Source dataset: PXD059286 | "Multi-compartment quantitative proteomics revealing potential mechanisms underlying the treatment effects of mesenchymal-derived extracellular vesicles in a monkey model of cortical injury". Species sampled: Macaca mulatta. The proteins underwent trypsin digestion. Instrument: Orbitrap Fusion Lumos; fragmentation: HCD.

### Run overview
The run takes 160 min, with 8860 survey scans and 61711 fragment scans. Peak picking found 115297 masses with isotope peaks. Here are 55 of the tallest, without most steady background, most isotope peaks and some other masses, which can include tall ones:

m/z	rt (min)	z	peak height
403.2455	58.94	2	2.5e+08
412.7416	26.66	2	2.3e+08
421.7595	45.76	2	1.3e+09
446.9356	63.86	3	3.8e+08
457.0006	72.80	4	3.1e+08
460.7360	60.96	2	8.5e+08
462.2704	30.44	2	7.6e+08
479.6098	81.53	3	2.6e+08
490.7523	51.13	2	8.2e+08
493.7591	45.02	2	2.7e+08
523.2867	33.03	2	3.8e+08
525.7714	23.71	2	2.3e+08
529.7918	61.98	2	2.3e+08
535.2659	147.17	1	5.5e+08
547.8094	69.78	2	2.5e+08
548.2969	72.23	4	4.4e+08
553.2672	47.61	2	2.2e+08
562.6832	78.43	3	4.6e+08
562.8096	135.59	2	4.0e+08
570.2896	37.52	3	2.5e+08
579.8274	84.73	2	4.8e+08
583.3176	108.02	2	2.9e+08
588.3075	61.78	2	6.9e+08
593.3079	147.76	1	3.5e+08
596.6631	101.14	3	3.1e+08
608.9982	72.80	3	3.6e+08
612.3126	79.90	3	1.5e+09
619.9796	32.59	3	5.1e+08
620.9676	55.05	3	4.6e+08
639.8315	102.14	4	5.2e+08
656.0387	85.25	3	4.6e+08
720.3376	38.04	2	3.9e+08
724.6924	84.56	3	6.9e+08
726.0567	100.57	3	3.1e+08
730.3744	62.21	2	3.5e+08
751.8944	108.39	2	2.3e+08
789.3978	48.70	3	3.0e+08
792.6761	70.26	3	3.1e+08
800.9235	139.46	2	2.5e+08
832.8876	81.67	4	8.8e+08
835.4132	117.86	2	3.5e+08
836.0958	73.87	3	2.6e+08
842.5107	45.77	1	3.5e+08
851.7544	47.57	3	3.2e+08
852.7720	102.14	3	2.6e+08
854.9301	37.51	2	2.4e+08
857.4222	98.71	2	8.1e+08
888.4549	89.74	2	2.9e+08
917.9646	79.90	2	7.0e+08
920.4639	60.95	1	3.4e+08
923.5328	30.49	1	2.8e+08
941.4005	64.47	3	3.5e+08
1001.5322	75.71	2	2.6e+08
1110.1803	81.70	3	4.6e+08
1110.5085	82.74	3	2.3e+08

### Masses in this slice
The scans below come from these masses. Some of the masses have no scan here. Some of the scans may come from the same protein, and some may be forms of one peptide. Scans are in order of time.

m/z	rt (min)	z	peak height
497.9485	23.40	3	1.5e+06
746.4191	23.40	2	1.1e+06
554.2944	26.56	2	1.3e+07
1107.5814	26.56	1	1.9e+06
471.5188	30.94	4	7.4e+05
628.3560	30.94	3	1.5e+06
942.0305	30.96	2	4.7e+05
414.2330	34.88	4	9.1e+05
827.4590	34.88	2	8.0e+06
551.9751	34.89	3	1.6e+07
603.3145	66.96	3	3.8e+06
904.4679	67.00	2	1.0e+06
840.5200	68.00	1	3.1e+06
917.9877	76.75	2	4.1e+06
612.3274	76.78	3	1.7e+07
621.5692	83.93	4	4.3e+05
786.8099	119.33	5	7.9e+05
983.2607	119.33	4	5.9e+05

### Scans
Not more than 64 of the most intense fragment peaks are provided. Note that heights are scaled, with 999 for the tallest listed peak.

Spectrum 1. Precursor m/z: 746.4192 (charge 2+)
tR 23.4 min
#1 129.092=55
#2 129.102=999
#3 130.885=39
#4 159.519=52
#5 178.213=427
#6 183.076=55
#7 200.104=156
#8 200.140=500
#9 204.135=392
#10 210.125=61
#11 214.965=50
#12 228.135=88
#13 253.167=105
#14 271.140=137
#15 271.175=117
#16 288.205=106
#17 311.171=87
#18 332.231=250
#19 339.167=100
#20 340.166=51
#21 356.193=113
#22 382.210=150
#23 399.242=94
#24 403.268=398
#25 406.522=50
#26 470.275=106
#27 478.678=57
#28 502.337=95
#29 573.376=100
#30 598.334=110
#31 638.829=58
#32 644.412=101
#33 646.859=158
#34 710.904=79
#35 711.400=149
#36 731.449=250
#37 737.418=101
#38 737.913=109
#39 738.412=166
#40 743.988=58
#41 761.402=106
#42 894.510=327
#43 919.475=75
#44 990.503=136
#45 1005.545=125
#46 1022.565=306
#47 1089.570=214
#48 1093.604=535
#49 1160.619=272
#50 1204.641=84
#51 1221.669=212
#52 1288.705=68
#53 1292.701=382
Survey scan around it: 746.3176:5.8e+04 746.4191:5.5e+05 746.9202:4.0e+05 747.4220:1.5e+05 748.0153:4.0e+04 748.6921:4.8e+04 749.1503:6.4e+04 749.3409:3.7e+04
Peaks accounted for:
| m/z | ion |
|---|---|
| 204.135 | y2+ |
| 332.231 | y3+ |
| 403.268 | y4+ |
| 502.337 | y5+ |
| 573.376 | y6+ |
| 644.412 | y7+ |
| 731.449 | y8+ |
| 894.510 | y9+ |
| 1022.565 | y10+ |
| 1093.604 | y11+ |
| 1221.669 | y12+ |
| 1292.701 | y13+ |
| 646.859 | y13++ |
| 710.904 | y14++ |
| 200.140 | b2+ |
| 271.175 | b3+ |
| 399.242 | b4+ |
| 470.275 | b5+ |
| 598.334 | b6+ |
| 761.402 | b7+ |
| 919.475 | b9+ |
| 990.503 | b10+ |
| 1089.570 | b11+ |
| 1160.619 | b12+ |
| 1288.705 | b13+ |
| 129.102 | y1-H2O+ |
| 1005.545 | y10-NH3+ |
| 1204.641 | y12-NH3+ |
| 253.167 | b3-H2O+ |
| 382.210 | b4-NH3+ |
| 737.418 | precursor-H2O++ |
| 737.913 | precursor-NH3++ |
| 200.104 | int. AQ |
| 271.140 | int. AQA |
| 738.412 | precursor-NH3++ 13C |
Peptide: AKAQAQYSAAVAKGK (99%)
From: Inter-alpha-trypsin inhibitor heavy chain 4 (ITIH4, F7GAF7)

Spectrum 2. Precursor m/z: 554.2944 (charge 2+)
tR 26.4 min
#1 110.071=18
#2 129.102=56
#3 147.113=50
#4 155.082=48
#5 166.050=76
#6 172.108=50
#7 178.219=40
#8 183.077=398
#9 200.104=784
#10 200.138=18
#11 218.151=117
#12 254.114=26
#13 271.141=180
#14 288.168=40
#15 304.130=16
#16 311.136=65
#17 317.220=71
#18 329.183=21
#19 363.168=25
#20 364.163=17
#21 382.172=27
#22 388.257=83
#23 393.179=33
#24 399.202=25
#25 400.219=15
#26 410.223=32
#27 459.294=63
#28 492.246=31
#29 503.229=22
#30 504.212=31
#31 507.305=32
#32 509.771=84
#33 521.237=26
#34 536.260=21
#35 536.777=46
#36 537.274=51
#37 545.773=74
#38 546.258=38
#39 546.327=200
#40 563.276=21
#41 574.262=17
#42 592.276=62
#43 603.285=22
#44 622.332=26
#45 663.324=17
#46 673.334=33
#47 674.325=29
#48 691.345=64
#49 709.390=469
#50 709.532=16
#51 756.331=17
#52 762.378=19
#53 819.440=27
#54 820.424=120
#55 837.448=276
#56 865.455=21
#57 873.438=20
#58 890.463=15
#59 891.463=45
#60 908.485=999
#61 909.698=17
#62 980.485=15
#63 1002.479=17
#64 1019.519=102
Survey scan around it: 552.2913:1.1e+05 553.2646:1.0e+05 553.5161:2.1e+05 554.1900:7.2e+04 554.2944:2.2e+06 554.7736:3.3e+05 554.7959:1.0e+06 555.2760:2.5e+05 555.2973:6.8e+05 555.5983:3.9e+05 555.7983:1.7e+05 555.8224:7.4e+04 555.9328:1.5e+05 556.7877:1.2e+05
Peaks accounted for:
| m/z | ion |
|---|---|
| 147.113 | y1+ |
| 218.151 | y2+ |
| 317.220 | y3+ |
| 388.257 | y4+ |
| 459.294 | y5+ |
| 546.327 | y6+ |
| 709.390 | y7+ |
| 837.448 | y8+ |
| 908.485 | y9+ |
| 200.104 | b2+ |
| 271.141 | b3+ |
| 399.202 | b4+ |
| 129.102 | y1-H2O+ |
| 819.440 | y8-H2O+ |
| 820.424 | y8-NH3+ |
| 410.223 | y8-H2O++ |
| 891.463 | y9-NH3+ |
| 1019.519 | y10-NH3+ |
| 509.771 | y10-H2O++ |
| 183.077 | b2-NH3+ |
| 254.114 | b3-NH3+ |
| 382.172 | b4-NH3+ |
| 172.108 | a2+ |
| 329.183 | int. SAAV |
| 363.168 | int. AQY |
| 393.179 | int. YSAA |
Peptide: AQAQYSAAVAK (99%)
From: Inter-alpha-trypsin inhibitor heavy chain 4 (ITIH4, F7GAF7)

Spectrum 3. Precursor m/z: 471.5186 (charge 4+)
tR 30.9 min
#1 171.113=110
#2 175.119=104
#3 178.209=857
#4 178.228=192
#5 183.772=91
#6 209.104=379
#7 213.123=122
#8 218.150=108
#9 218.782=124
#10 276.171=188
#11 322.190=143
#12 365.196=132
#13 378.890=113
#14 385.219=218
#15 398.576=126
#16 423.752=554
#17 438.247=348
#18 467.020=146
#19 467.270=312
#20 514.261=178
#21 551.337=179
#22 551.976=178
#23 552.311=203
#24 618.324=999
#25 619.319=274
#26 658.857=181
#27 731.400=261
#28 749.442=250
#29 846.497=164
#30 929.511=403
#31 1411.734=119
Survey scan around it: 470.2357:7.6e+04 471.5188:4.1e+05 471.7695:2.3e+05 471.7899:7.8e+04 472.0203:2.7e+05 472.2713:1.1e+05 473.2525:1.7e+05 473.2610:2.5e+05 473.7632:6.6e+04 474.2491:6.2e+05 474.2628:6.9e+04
Peaks accounted for:
| m/z | ion |
|---|---|
| 618.324 | y5+ |
| 731.400 | y6+ |
| 929.511 | y8+ |
| 551.976 | y14+++ |
| 438.247 | b4+ |
| 551.337 | b5+ |
| 276.171 | b5++ |
| 385.219 | y3-H2O+ |
| 514.261 | y4-NH3+ |
| 213.123 | b2-NH3+ |
| 467.020 | precursor-H2O++++ |
| 467.270 | precursor-NH3++++ |
| 209.104 | int. AH |
| 322.190 | int. AHI |
| 552.311 | y14+++ 13C |
Peptide: TKAHIQFKPTLSQQQK (90%)
From: Inter-alpha-trypsin inhibitor heavy chain 4 (ITIH4, F7GAF7)

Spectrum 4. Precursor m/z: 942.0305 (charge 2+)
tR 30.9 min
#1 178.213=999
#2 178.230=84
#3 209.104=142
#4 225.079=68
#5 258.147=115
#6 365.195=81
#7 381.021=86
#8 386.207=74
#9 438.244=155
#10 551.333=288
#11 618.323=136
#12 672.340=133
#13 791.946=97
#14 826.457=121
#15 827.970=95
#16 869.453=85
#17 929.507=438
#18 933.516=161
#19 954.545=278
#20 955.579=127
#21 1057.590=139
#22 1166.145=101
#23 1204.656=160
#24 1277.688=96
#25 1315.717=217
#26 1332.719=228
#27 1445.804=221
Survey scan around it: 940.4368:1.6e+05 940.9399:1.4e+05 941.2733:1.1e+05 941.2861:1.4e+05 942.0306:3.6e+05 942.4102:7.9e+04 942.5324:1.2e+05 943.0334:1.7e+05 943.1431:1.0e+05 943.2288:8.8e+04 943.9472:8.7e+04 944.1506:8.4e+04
The same neutral mass as scan 3, at another charge and at about the same time. Recurring here: that scan's b4+, b5+, y5+ and y8+.
Peaks accounted for:
| m/z | ion |
|---|---|
| 618.323 | y5+ |
| 929.507 | y8+ |
| 1057.590 | y9+ |
| 1204.656 | y10+ |
| 1332.719 | y11+ |
| 1445.804 | y12+ |
| 791.946 | y13++ |
| 438.244 | b4+ |
| 551.333 | b5+ |
| 826.457 | b7+ |
| 954.545 | b8+ |
| 258.147 | y2-NH3+ |
| 386.207 | y3-NH3+ |
| 1315.717 | y11-NH3+ |
| 933.516 | precursor-NH3++ |
| 209.104 | int. AH |
Peptide: TKAHIQFKPTLSQQQK (90%)
From: Inter-alpha-trypsin inhibitor heavy chain 4 (ITIH4, F7GAF7)

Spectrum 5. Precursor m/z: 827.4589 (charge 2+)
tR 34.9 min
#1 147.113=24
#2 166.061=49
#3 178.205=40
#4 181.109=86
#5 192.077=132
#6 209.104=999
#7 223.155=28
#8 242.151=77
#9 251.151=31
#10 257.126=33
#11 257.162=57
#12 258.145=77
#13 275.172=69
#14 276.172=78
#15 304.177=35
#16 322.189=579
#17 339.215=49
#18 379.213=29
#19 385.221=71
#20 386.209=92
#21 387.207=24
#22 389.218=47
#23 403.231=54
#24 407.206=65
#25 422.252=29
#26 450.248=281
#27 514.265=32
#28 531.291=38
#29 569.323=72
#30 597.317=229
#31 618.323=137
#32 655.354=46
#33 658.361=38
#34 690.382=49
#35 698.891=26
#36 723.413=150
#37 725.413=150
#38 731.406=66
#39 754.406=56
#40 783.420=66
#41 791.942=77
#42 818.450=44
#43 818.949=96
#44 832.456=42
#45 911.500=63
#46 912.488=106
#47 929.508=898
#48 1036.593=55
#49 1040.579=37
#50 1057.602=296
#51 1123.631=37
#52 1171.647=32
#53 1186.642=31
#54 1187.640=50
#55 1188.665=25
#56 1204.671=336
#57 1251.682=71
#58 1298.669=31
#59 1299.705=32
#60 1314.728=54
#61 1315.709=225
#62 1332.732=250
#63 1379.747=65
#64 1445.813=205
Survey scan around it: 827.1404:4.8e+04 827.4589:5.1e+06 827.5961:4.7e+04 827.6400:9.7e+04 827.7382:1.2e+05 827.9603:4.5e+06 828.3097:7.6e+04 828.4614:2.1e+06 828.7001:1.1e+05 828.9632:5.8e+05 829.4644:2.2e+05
Compared with scan 3, the neutral mass is about 229.14 Da lighter. Shared peaks include scan 3's y5+, y6+ and y8+. Moved by the same mass: scan 3's b4+ to 209.104 (b2+ here), b5+ to 322.189 (b3+ here).
Peaks accounted for:
| m/z | ion |
|---|---|
| 147.113 | y1+ |
| 275.172 | y2+ |
| 403.231 | y3+ |
| 531.291 | y4+ |
| 618.323 | y5+ |
| 731.406 | y6+ |
| 832.456 | y7+ |
| 929.508 | y8+ |
| 1057.602 | y9+ |
| 1204.671 | y10+ |
| 1332.732 | y11+ |
| 1445.813 | y12+ |
| 723.413 | y12++ |
| 791.942 | y13++ |
| 209.104 | b2+ |
| 322.189 | b3+ |
| 450.248 | b4+ |
| 597.317 | b5+ |
| 725.413 | b6+ |
| 1036.593 | b9+ |
| 1123.631 | b10+ |
| 1251.682 | b11+ |
| 1379.747 | b12+ |
| 690.382 | b12++ |
| 754.406 | b13++ |
| 257.162 | y2-H2O+ |
| 258.145 | y2-NH3+ |
| 385.221 | y3-H2O+ |
| 386.209 | y3-NH3+ |
| 514.265 | y4-NH3+ |
| 911.500 | y8-H2O+ |
| 912.488 | y8-NH3+ |
| 1040.579 | y9-NH3+ |
| 1187.640 | y10-NH3+ |
| 1314.728 | y11-H2O+ |
| 1315.709 | y11-NH3+ |
| 658.361 | y11-NH3++ |
| 304.177 | b3-H2O+ |
| 181.109 | a2+ |
| 422.252 | a4+ |
| 569.323 | a5+ |
| 818.450 | precursor-H2O++ |
| 818.949 | precursor-NH3++ |
| 223.155 | int. HI-CO |
| 242.151 | int. IQ |
| 251.151 | int. HI |
| 257.126 | int. QQ |
| 276.172 | int. FK |
| 379.213 | int. HIQ |
| 389.218 | int. IQF |
Peptide: AHIQFKPTLSQQQK (99%)
From: Inter-alpha-trypsin inhibitor heavy chain 4 (ITIH4, F7GAF7)

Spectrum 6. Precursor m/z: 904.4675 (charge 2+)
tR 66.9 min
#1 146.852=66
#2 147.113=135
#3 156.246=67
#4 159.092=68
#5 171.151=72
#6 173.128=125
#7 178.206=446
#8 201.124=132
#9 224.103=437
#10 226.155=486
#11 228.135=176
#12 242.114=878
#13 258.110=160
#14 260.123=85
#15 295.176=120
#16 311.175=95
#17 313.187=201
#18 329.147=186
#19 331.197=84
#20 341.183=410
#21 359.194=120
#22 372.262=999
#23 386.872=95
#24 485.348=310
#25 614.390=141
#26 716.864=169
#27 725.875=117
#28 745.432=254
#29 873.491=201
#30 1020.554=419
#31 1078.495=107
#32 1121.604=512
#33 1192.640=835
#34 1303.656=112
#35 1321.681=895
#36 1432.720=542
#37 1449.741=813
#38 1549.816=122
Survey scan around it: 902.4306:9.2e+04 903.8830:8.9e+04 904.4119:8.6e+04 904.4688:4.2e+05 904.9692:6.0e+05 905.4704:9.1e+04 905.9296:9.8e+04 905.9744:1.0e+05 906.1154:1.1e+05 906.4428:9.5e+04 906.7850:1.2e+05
Peaks accounted for:
| m/z | ion |
|---|---|
| 147.113 | y1+ |
| 372.262 | y3+ |
| 485.348 | y4+ |
| 614.390 | y5+ |
| 745.432 | y6+ |
| 873.491 | y7+ |
| 1020.554 | y8+ |
| 1121.604 | y9+ |
| 1192.640 | y10+ |
| 1321.681 | y11+ |
| 1449.741 | y12+ |
| 260.123 | b3+ |
| 359.194 | b4+ |
| 1303.656 | y11-H2O+ |
| 1432.720 | y12-NH3+ |
| 716.864 | y12-NH3++ |
| 242.114 | b3-H2O+ |
| 341.183 | b4-H2O+ |
| 331.197 | a4+ |
| 173.128 | int. TV-CO |
| 201.124 | int. TV |
| 226.155 | int. PK |
| 228.135 | int. VQ |
| 258.110 | int. QE |
| 329.147 | int. QEA |
Peptide: ASTVQEATFQMELPKK (99%)
From: Inter-alpha-trypsin inhibitor heavy chain 4 (ITIH4, F7GAF7)

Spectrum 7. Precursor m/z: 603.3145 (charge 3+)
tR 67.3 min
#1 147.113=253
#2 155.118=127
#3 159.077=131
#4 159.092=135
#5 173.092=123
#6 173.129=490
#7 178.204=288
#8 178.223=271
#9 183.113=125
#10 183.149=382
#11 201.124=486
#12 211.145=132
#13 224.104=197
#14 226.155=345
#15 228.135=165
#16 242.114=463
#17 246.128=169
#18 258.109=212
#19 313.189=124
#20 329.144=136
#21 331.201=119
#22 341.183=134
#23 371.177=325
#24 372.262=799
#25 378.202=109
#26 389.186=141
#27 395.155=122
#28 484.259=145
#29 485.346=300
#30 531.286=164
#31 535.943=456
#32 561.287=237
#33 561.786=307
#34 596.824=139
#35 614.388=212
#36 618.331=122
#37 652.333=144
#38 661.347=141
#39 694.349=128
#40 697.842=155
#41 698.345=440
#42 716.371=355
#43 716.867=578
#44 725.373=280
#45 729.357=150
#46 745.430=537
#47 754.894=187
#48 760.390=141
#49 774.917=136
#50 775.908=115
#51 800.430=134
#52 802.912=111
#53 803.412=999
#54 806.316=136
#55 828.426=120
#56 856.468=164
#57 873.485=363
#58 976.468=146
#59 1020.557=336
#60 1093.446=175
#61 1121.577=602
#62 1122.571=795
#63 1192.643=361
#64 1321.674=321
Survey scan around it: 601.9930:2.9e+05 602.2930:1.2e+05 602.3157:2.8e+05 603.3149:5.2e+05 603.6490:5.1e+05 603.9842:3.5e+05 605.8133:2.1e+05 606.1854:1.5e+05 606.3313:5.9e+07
The same neutral mass as scan 6, at another charge and at about the same time. Shared peaks include that scan's y3+, y4+, y5+, y6+, y7+, y8+, y10+ and y11+.
Peaks accounted for:
| m/z | ion |
|---|---|
| 147.113 | y1+ |
| 372.262 | y3+ |
| 485.346 | y4+ |
| 614.388 | y5+ |
| 745.430 | y6+ |
| 873.485 | y7+ |
| 1020.557 | y8+ |
| 1192.643 | y10+ |
| 596.824 | y10++ |
| 1321.674 | y11+ |
| 661.347 | y11++ |
| 725.373 | y12++ |
| 774.917 | y13++ |
| 159.077 | b2+ |
| 856.468 | y7-NH3+ |
| 716.371 | y12-H2O++ |
| 716.867 | y12-NH3++ |
| 242.114 | b3-H2O+ |
| 341.183 | b4-H2O+ |
| 329.144 | int. QEA |
Peptide: ASTVQEATFQMELPKK (99%)
From: Inter-alpha-trypsin inhibitor heavy chain 4 (ITIH4, F7GAF7)

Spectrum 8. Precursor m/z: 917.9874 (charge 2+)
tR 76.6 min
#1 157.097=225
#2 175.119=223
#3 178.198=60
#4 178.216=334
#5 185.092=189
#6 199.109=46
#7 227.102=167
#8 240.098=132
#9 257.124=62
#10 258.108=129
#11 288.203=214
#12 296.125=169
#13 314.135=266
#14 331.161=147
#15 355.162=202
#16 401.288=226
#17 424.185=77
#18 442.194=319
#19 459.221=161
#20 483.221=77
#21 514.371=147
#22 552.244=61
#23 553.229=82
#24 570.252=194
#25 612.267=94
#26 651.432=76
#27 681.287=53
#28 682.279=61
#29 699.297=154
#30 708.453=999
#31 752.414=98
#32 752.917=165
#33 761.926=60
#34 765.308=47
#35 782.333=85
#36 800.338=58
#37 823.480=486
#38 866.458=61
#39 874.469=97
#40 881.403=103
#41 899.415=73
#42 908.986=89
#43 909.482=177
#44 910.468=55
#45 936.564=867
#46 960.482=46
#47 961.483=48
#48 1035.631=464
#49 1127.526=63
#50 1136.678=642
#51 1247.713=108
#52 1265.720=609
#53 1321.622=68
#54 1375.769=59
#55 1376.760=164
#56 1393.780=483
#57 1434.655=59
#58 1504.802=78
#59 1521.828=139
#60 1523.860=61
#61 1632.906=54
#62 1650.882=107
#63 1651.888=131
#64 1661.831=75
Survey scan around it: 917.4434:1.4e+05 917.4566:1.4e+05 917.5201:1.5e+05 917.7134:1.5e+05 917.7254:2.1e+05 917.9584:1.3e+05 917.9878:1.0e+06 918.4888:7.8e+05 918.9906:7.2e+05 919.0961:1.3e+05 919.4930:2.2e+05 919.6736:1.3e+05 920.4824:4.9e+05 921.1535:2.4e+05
Peaks accounted for:
| m/z | ion |
|---|---|
| 175.119 | y1+ |
| 288.203 | y2+ |
| 401.288 | y3+ |
| 514.371 | y4+ |
| 651.432 | y5+ |
| 708.453 | y6+ |
| 823.480 | y7+ |
| 936.564 | y8+ |
| 1035.631 | y9+ |
| 1136.678 | y10+ |
| 1265.720 | y11+ |
| 1393.780 | y12+ |
| 1521.828 | y13+ |
| 1650.882 | y14+ |
| 874.469 | y15++ |
| 185.092 | b2+ |
| 314.135 | b3+ |
| 442.194 | b4+ |
| 570.252 | b5+ |
| 699.297 | b6+ |
| 800.338 | b7+ |
| 899.415 | b8+ |
| 1127.526 | b10+ |
| 1247.713 | y11-H2O+ |
| 1375.769 | y12-H2O+ |
| 1376.760 | y12-NH3+ |
| 1504.802 | y13-NH3+ |
| 752.414 | y13-H2O++ |
| 752.917 | y13-NH3++ |
| 296.125 | b3-H2O+ |
| 424.185 | b4-H2O+ |
| 552.244 | b5-H2O+ |
| 553.229 | b5-NH3+ |
| 681.287 | b6-H2O+ |
| 782.333 | b7-H2O+ |
| 881.403 | b8-H2O+ |
| 157.097 | a2+ |
| 908.986 | precursor-H2O++ |
| 909.482 | precursor-NH3++ |
| 199.109 | int. PE-CO |
| 227.102 | int. PE |
| 240.098 | int. EQ-H2O |
| 257.124 | int. QQ |
| 258.108 | int. EQ |
| 355.162 | int. PEQ |
| 483.221 | int. PEQQ |
| 612.267 | int. PEQQE |
| 1651.888 | y14+ 13C |
Peptide: SPEQQETVLDGHLIIR (99%)
From: Inter-alpha-trypsin inhibitor heavy chain 4 (ITIH4, F7GAF7)

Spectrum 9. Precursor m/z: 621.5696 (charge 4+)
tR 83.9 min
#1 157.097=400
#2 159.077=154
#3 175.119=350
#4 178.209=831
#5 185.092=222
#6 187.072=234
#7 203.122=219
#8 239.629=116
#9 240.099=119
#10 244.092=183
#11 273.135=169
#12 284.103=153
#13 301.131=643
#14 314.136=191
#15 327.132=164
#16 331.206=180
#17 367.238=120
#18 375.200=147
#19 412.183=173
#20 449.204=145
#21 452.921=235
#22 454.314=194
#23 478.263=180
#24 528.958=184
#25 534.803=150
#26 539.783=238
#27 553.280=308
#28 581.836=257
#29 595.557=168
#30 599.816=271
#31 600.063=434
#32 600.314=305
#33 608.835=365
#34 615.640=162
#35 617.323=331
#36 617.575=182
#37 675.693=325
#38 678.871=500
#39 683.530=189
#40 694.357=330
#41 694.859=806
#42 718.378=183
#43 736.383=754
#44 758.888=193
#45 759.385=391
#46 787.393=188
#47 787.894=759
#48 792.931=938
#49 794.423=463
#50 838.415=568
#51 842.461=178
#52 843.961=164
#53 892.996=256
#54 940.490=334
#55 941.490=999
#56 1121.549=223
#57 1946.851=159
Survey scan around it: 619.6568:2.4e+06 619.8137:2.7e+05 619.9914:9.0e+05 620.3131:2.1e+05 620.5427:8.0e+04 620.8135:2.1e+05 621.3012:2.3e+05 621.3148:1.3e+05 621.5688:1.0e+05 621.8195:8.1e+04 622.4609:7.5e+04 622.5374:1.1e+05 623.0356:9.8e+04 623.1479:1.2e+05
Relative to scan 8, the neutral mass is about 648.29 Da heavier. The peaks in common include that scan's b2+, b3+ and y1+.
Peaks accounted for:
| m/z | ion |
|---|---|
| 175.119 | y1+ |
| 581.836 | y9++ |
| 678.871 | y11++ |
| 452.921 | y11+++ |
| 736.383 | y12++ |
| 792.931 | y13++ |
| 528.958 | y13+++ |
| 842.461 | y14++ |
| 892.996 | y15++ |
| 599.816 | y20++++ |
| 185.092 | b2+ |
| 314.136 | b3+ |
| 157.097 | a2+ |
| 617.323 | precursor-NH3++++ |
| 600.063 | y20++++ 13C |
| 600.314 | y20++++ 13C2 |
| 617.575 | precursor-NH3++++ 13C |
Peptide: SPEQQETVLDGHLIIRYDVDR (90%)
From: Inter-alpha-trypsin inhibitor heavy chain 4 (ITIH4, F7GAF7)

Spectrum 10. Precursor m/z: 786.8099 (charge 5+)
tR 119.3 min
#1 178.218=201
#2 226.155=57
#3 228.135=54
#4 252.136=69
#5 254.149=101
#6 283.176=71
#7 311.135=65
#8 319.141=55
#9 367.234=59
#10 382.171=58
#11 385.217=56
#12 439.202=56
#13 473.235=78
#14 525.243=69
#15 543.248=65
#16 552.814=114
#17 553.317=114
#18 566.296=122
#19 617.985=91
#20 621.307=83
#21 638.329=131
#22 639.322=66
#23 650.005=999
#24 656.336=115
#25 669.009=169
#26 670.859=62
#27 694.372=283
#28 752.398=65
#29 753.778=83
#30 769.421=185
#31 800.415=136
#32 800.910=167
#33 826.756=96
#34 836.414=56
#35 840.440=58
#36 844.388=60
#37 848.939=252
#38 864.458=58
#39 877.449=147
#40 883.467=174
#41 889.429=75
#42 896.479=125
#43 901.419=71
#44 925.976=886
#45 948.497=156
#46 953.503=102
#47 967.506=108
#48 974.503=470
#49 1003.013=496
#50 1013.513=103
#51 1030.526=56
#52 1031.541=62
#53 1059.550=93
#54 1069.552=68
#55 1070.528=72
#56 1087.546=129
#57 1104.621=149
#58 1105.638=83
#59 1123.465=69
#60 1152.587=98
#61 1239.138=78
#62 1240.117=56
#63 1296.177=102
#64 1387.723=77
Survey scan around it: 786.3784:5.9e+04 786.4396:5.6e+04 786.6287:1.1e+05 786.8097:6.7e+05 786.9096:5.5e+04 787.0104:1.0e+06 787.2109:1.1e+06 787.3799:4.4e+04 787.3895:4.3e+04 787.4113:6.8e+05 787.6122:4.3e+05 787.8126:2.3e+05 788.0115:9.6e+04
Peaks accounted for:
| m/z | ion |
|---|---|
| 1104.621 | y9+ |
| 552.814 | y9++ |
| 1387.723 | y12+ |
| 694.372 | y12++ |
| 800.415 | y14++ |
| 848.939 | y15++ |
| 566.296 | y15+++ |
| 877.449 | y16++ |
| 925.976 | y17++ |
| 974.503 | y18++ |
| 650.005 | y18+++ |
| 1003.013 | y19++ |
| 669.009 | y19+++ |
| 1059.550 | y20++ |
| 1239.138 | y24++ |
| 948.497 | y28+++ |
| 967.506 | y29+++ |
| 543.248 | b7+ |
| 656.336 | b8+ |
| 769.421 | b9+ |
| 883.467 | b10+ |
| 1030.526 | b11+ |
| 1087.546 | b12+ |
| 311.135 | b4-NH3+ |
| 382.171 | b5-NH3+ |
| 525.243 | b7-H2O+ |
| 638.329 | b8-H2O+ |
| 752.398 | b9-NH3+ |
| 1013.513 | b11-NH3+ |
| 1069.552 | b12-H2O+ |
| 1070.528 | b12-NH3+ |
| 228.135 | int. LN |
| 252.136 | int. GPP |
| 254.149 | int. PGV |
| 319.141 | int. NFG |
| 367.234 | int. PGVL |
| 553.317 | y9++ 13C |
| 800.910 | y14++ 13C |
Peptide: QAGAAGSLLNFGPGVLSSGQLGPPGPPN(+0.98)APDHAALHPFRR (90%)
From: a variant or close relative of Inter-alpha-trypsin inhibitor heavy chain 4 (ITIH4, F7GAF7)

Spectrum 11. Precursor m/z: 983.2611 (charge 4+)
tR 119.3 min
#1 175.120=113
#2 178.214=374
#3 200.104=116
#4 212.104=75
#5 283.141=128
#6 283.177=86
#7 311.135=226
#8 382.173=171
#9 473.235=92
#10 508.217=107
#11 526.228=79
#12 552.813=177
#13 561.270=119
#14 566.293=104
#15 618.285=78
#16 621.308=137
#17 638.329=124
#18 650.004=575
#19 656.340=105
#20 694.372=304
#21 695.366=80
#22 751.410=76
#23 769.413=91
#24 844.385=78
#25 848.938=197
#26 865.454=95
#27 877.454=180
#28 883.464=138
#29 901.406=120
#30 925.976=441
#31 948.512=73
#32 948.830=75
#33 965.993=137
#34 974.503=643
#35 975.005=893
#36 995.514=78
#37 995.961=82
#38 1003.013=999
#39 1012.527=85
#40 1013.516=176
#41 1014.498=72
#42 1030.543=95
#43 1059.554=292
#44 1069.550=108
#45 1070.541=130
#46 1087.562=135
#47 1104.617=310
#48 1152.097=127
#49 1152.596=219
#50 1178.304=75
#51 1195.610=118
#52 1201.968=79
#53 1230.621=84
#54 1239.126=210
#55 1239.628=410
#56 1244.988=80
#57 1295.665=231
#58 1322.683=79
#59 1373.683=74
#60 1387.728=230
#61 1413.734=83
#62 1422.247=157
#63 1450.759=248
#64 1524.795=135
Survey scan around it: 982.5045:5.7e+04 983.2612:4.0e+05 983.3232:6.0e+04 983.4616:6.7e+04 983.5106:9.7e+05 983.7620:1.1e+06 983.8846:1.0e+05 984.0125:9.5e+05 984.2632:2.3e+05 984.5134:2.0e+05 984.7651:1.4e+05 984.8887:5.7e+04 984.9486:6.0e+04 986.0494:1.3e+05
The same neutral mass as scan 10, at another charge and at about the same time. Shared peaks include that scan's y15+++, y16++, y17++, y18++, y18+++, y19++, y20++ and y24++.
Peaks accounted for:
| m/z | ion |
|---|---|
| 175.120 | y1+ |
| 1104.617 | y9+ |
| 552.813 | y9++ |
| 1387.728 | y12+ |
| 694.372 | y12++ |
| 848.938 | y15++ |
| 566.293 | y15+++ |
| 877.454 | y16++ |
| 925.976 | y17++ |
| 974.503 | y18++ |
| 650.004 | y18+++ |
| 1003.013 | y19++ |
| 1059.554 | y20++ |
| 1152.097 | y22++ |
| 1195.610 | y23++ |
| 1239.126 | y24++ |
| 1295.665 | y25++ |
| 1422.247 | y28++ |
| 1450.759 | y29++ |
| 200.104 | b2+ |
| 656.340 | b8+ |
| 769.413 | b9+ |
| 883.464 | b10+ |
| 1030.543 | b11+ |
| 1087.562 | b12+ |
| 965.993 | y18-NH3++ |
| 1230.621 | y24-NH3++ |
| 1413.734 | y28-NH3++ |
| 311.135 | b4-NH3+ |
| 382.173 | b5-NH3+ |
| 526.228 | b7-NH3+ |
| 638.329 | b8-H2O+ |
| 751.410 | b9-H2O+ |
| 865.454 | b10-H2O+ |
| 1012.527 | b11-H2O+ |
| 1013.516 | b11-NH3+ |
| 1069.550 | b12-H2O+ |
| 1070.541 | b12-NH3+ |
| 1322.683 | b15-H2O+ |
| 212.104 | int. GPG |
| 561.270 | int. PPGPPN(+0.98) |
| 975.005 | y18++ 13C |
| 1152.596 | y22++ 13C |
| 1239.628 | y24++ 13C |
Peptide: QAGAAGSLLNFGPGVLSSGQLGPPGPPN(+0.98)APDHAALHPFRR (90%)
From: a variant or close relative of Inter-alpha-trypsin inhibitor heavy chain 4 (ITIH4, F7GAF7)

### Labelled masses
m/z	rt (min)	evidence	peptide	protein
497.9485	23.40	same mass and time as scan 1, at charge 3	AKAQAQYSAAVAKGK	ITIH4
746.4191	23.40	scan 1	AKAQAQYSAAVAKGK	ITIH4
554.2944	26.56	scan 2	AQAQYSAAVAK	ITIH4
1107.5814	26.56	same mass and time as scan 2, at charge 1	AQAQYSAAVAK	ITIH4
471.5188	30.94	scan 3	TKAHIQFKPTLSQQQK	ITIH4
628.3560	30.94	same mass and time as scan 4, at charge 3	TKAHIQFKPTLSQQQK	ITIH4
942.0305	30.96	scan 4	TKAHIQFKPTLSQQQK	ITIH4
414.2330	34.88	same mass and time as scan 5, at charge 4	AHIQFKPTLSQQQK	ITIH4
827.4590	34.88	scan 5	AHIQFKPTLSQQQK	ITIH4
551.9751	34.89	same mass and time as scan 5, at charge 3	AHIQFKPTLSQQQK	ITIH4
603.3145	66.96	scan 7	ASTVQEATFQMELPKK	ITIH4
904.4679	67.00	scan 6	ASTVQEATFQMELPKK	ITIH4
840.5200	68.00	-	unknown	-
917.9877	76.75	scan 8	SPEQQETVLDGHLIIR	ITIH4
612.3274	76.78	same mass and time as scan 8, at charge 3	SPEQQETVLDGHLIIR	ITIH4
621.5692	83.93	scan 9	SPEQQETVLDGHLIIRYDVDR	ITIH4
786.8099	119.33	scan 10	QAGAAGSLLNFGPGVLSSGQLGPPGPPN(+0.98)APDHAALHPFRR	a variant or close relative of ITIH4
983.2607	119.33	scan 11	QAGAAGSLLNFGPGVLSSGQLGPPGPPN(+0.98)APDHAALHPFRR	a variant or close relative of ITIH4

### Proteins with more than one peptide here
- Scans 1, 2, 3, 4, 5, 6, 7, 8, 9, 10 and 11: 8 peptides of Inter-alpha-trypsin inhibitor heavy chain 4 (ITIH4, F7GAF7) or of its close relatives.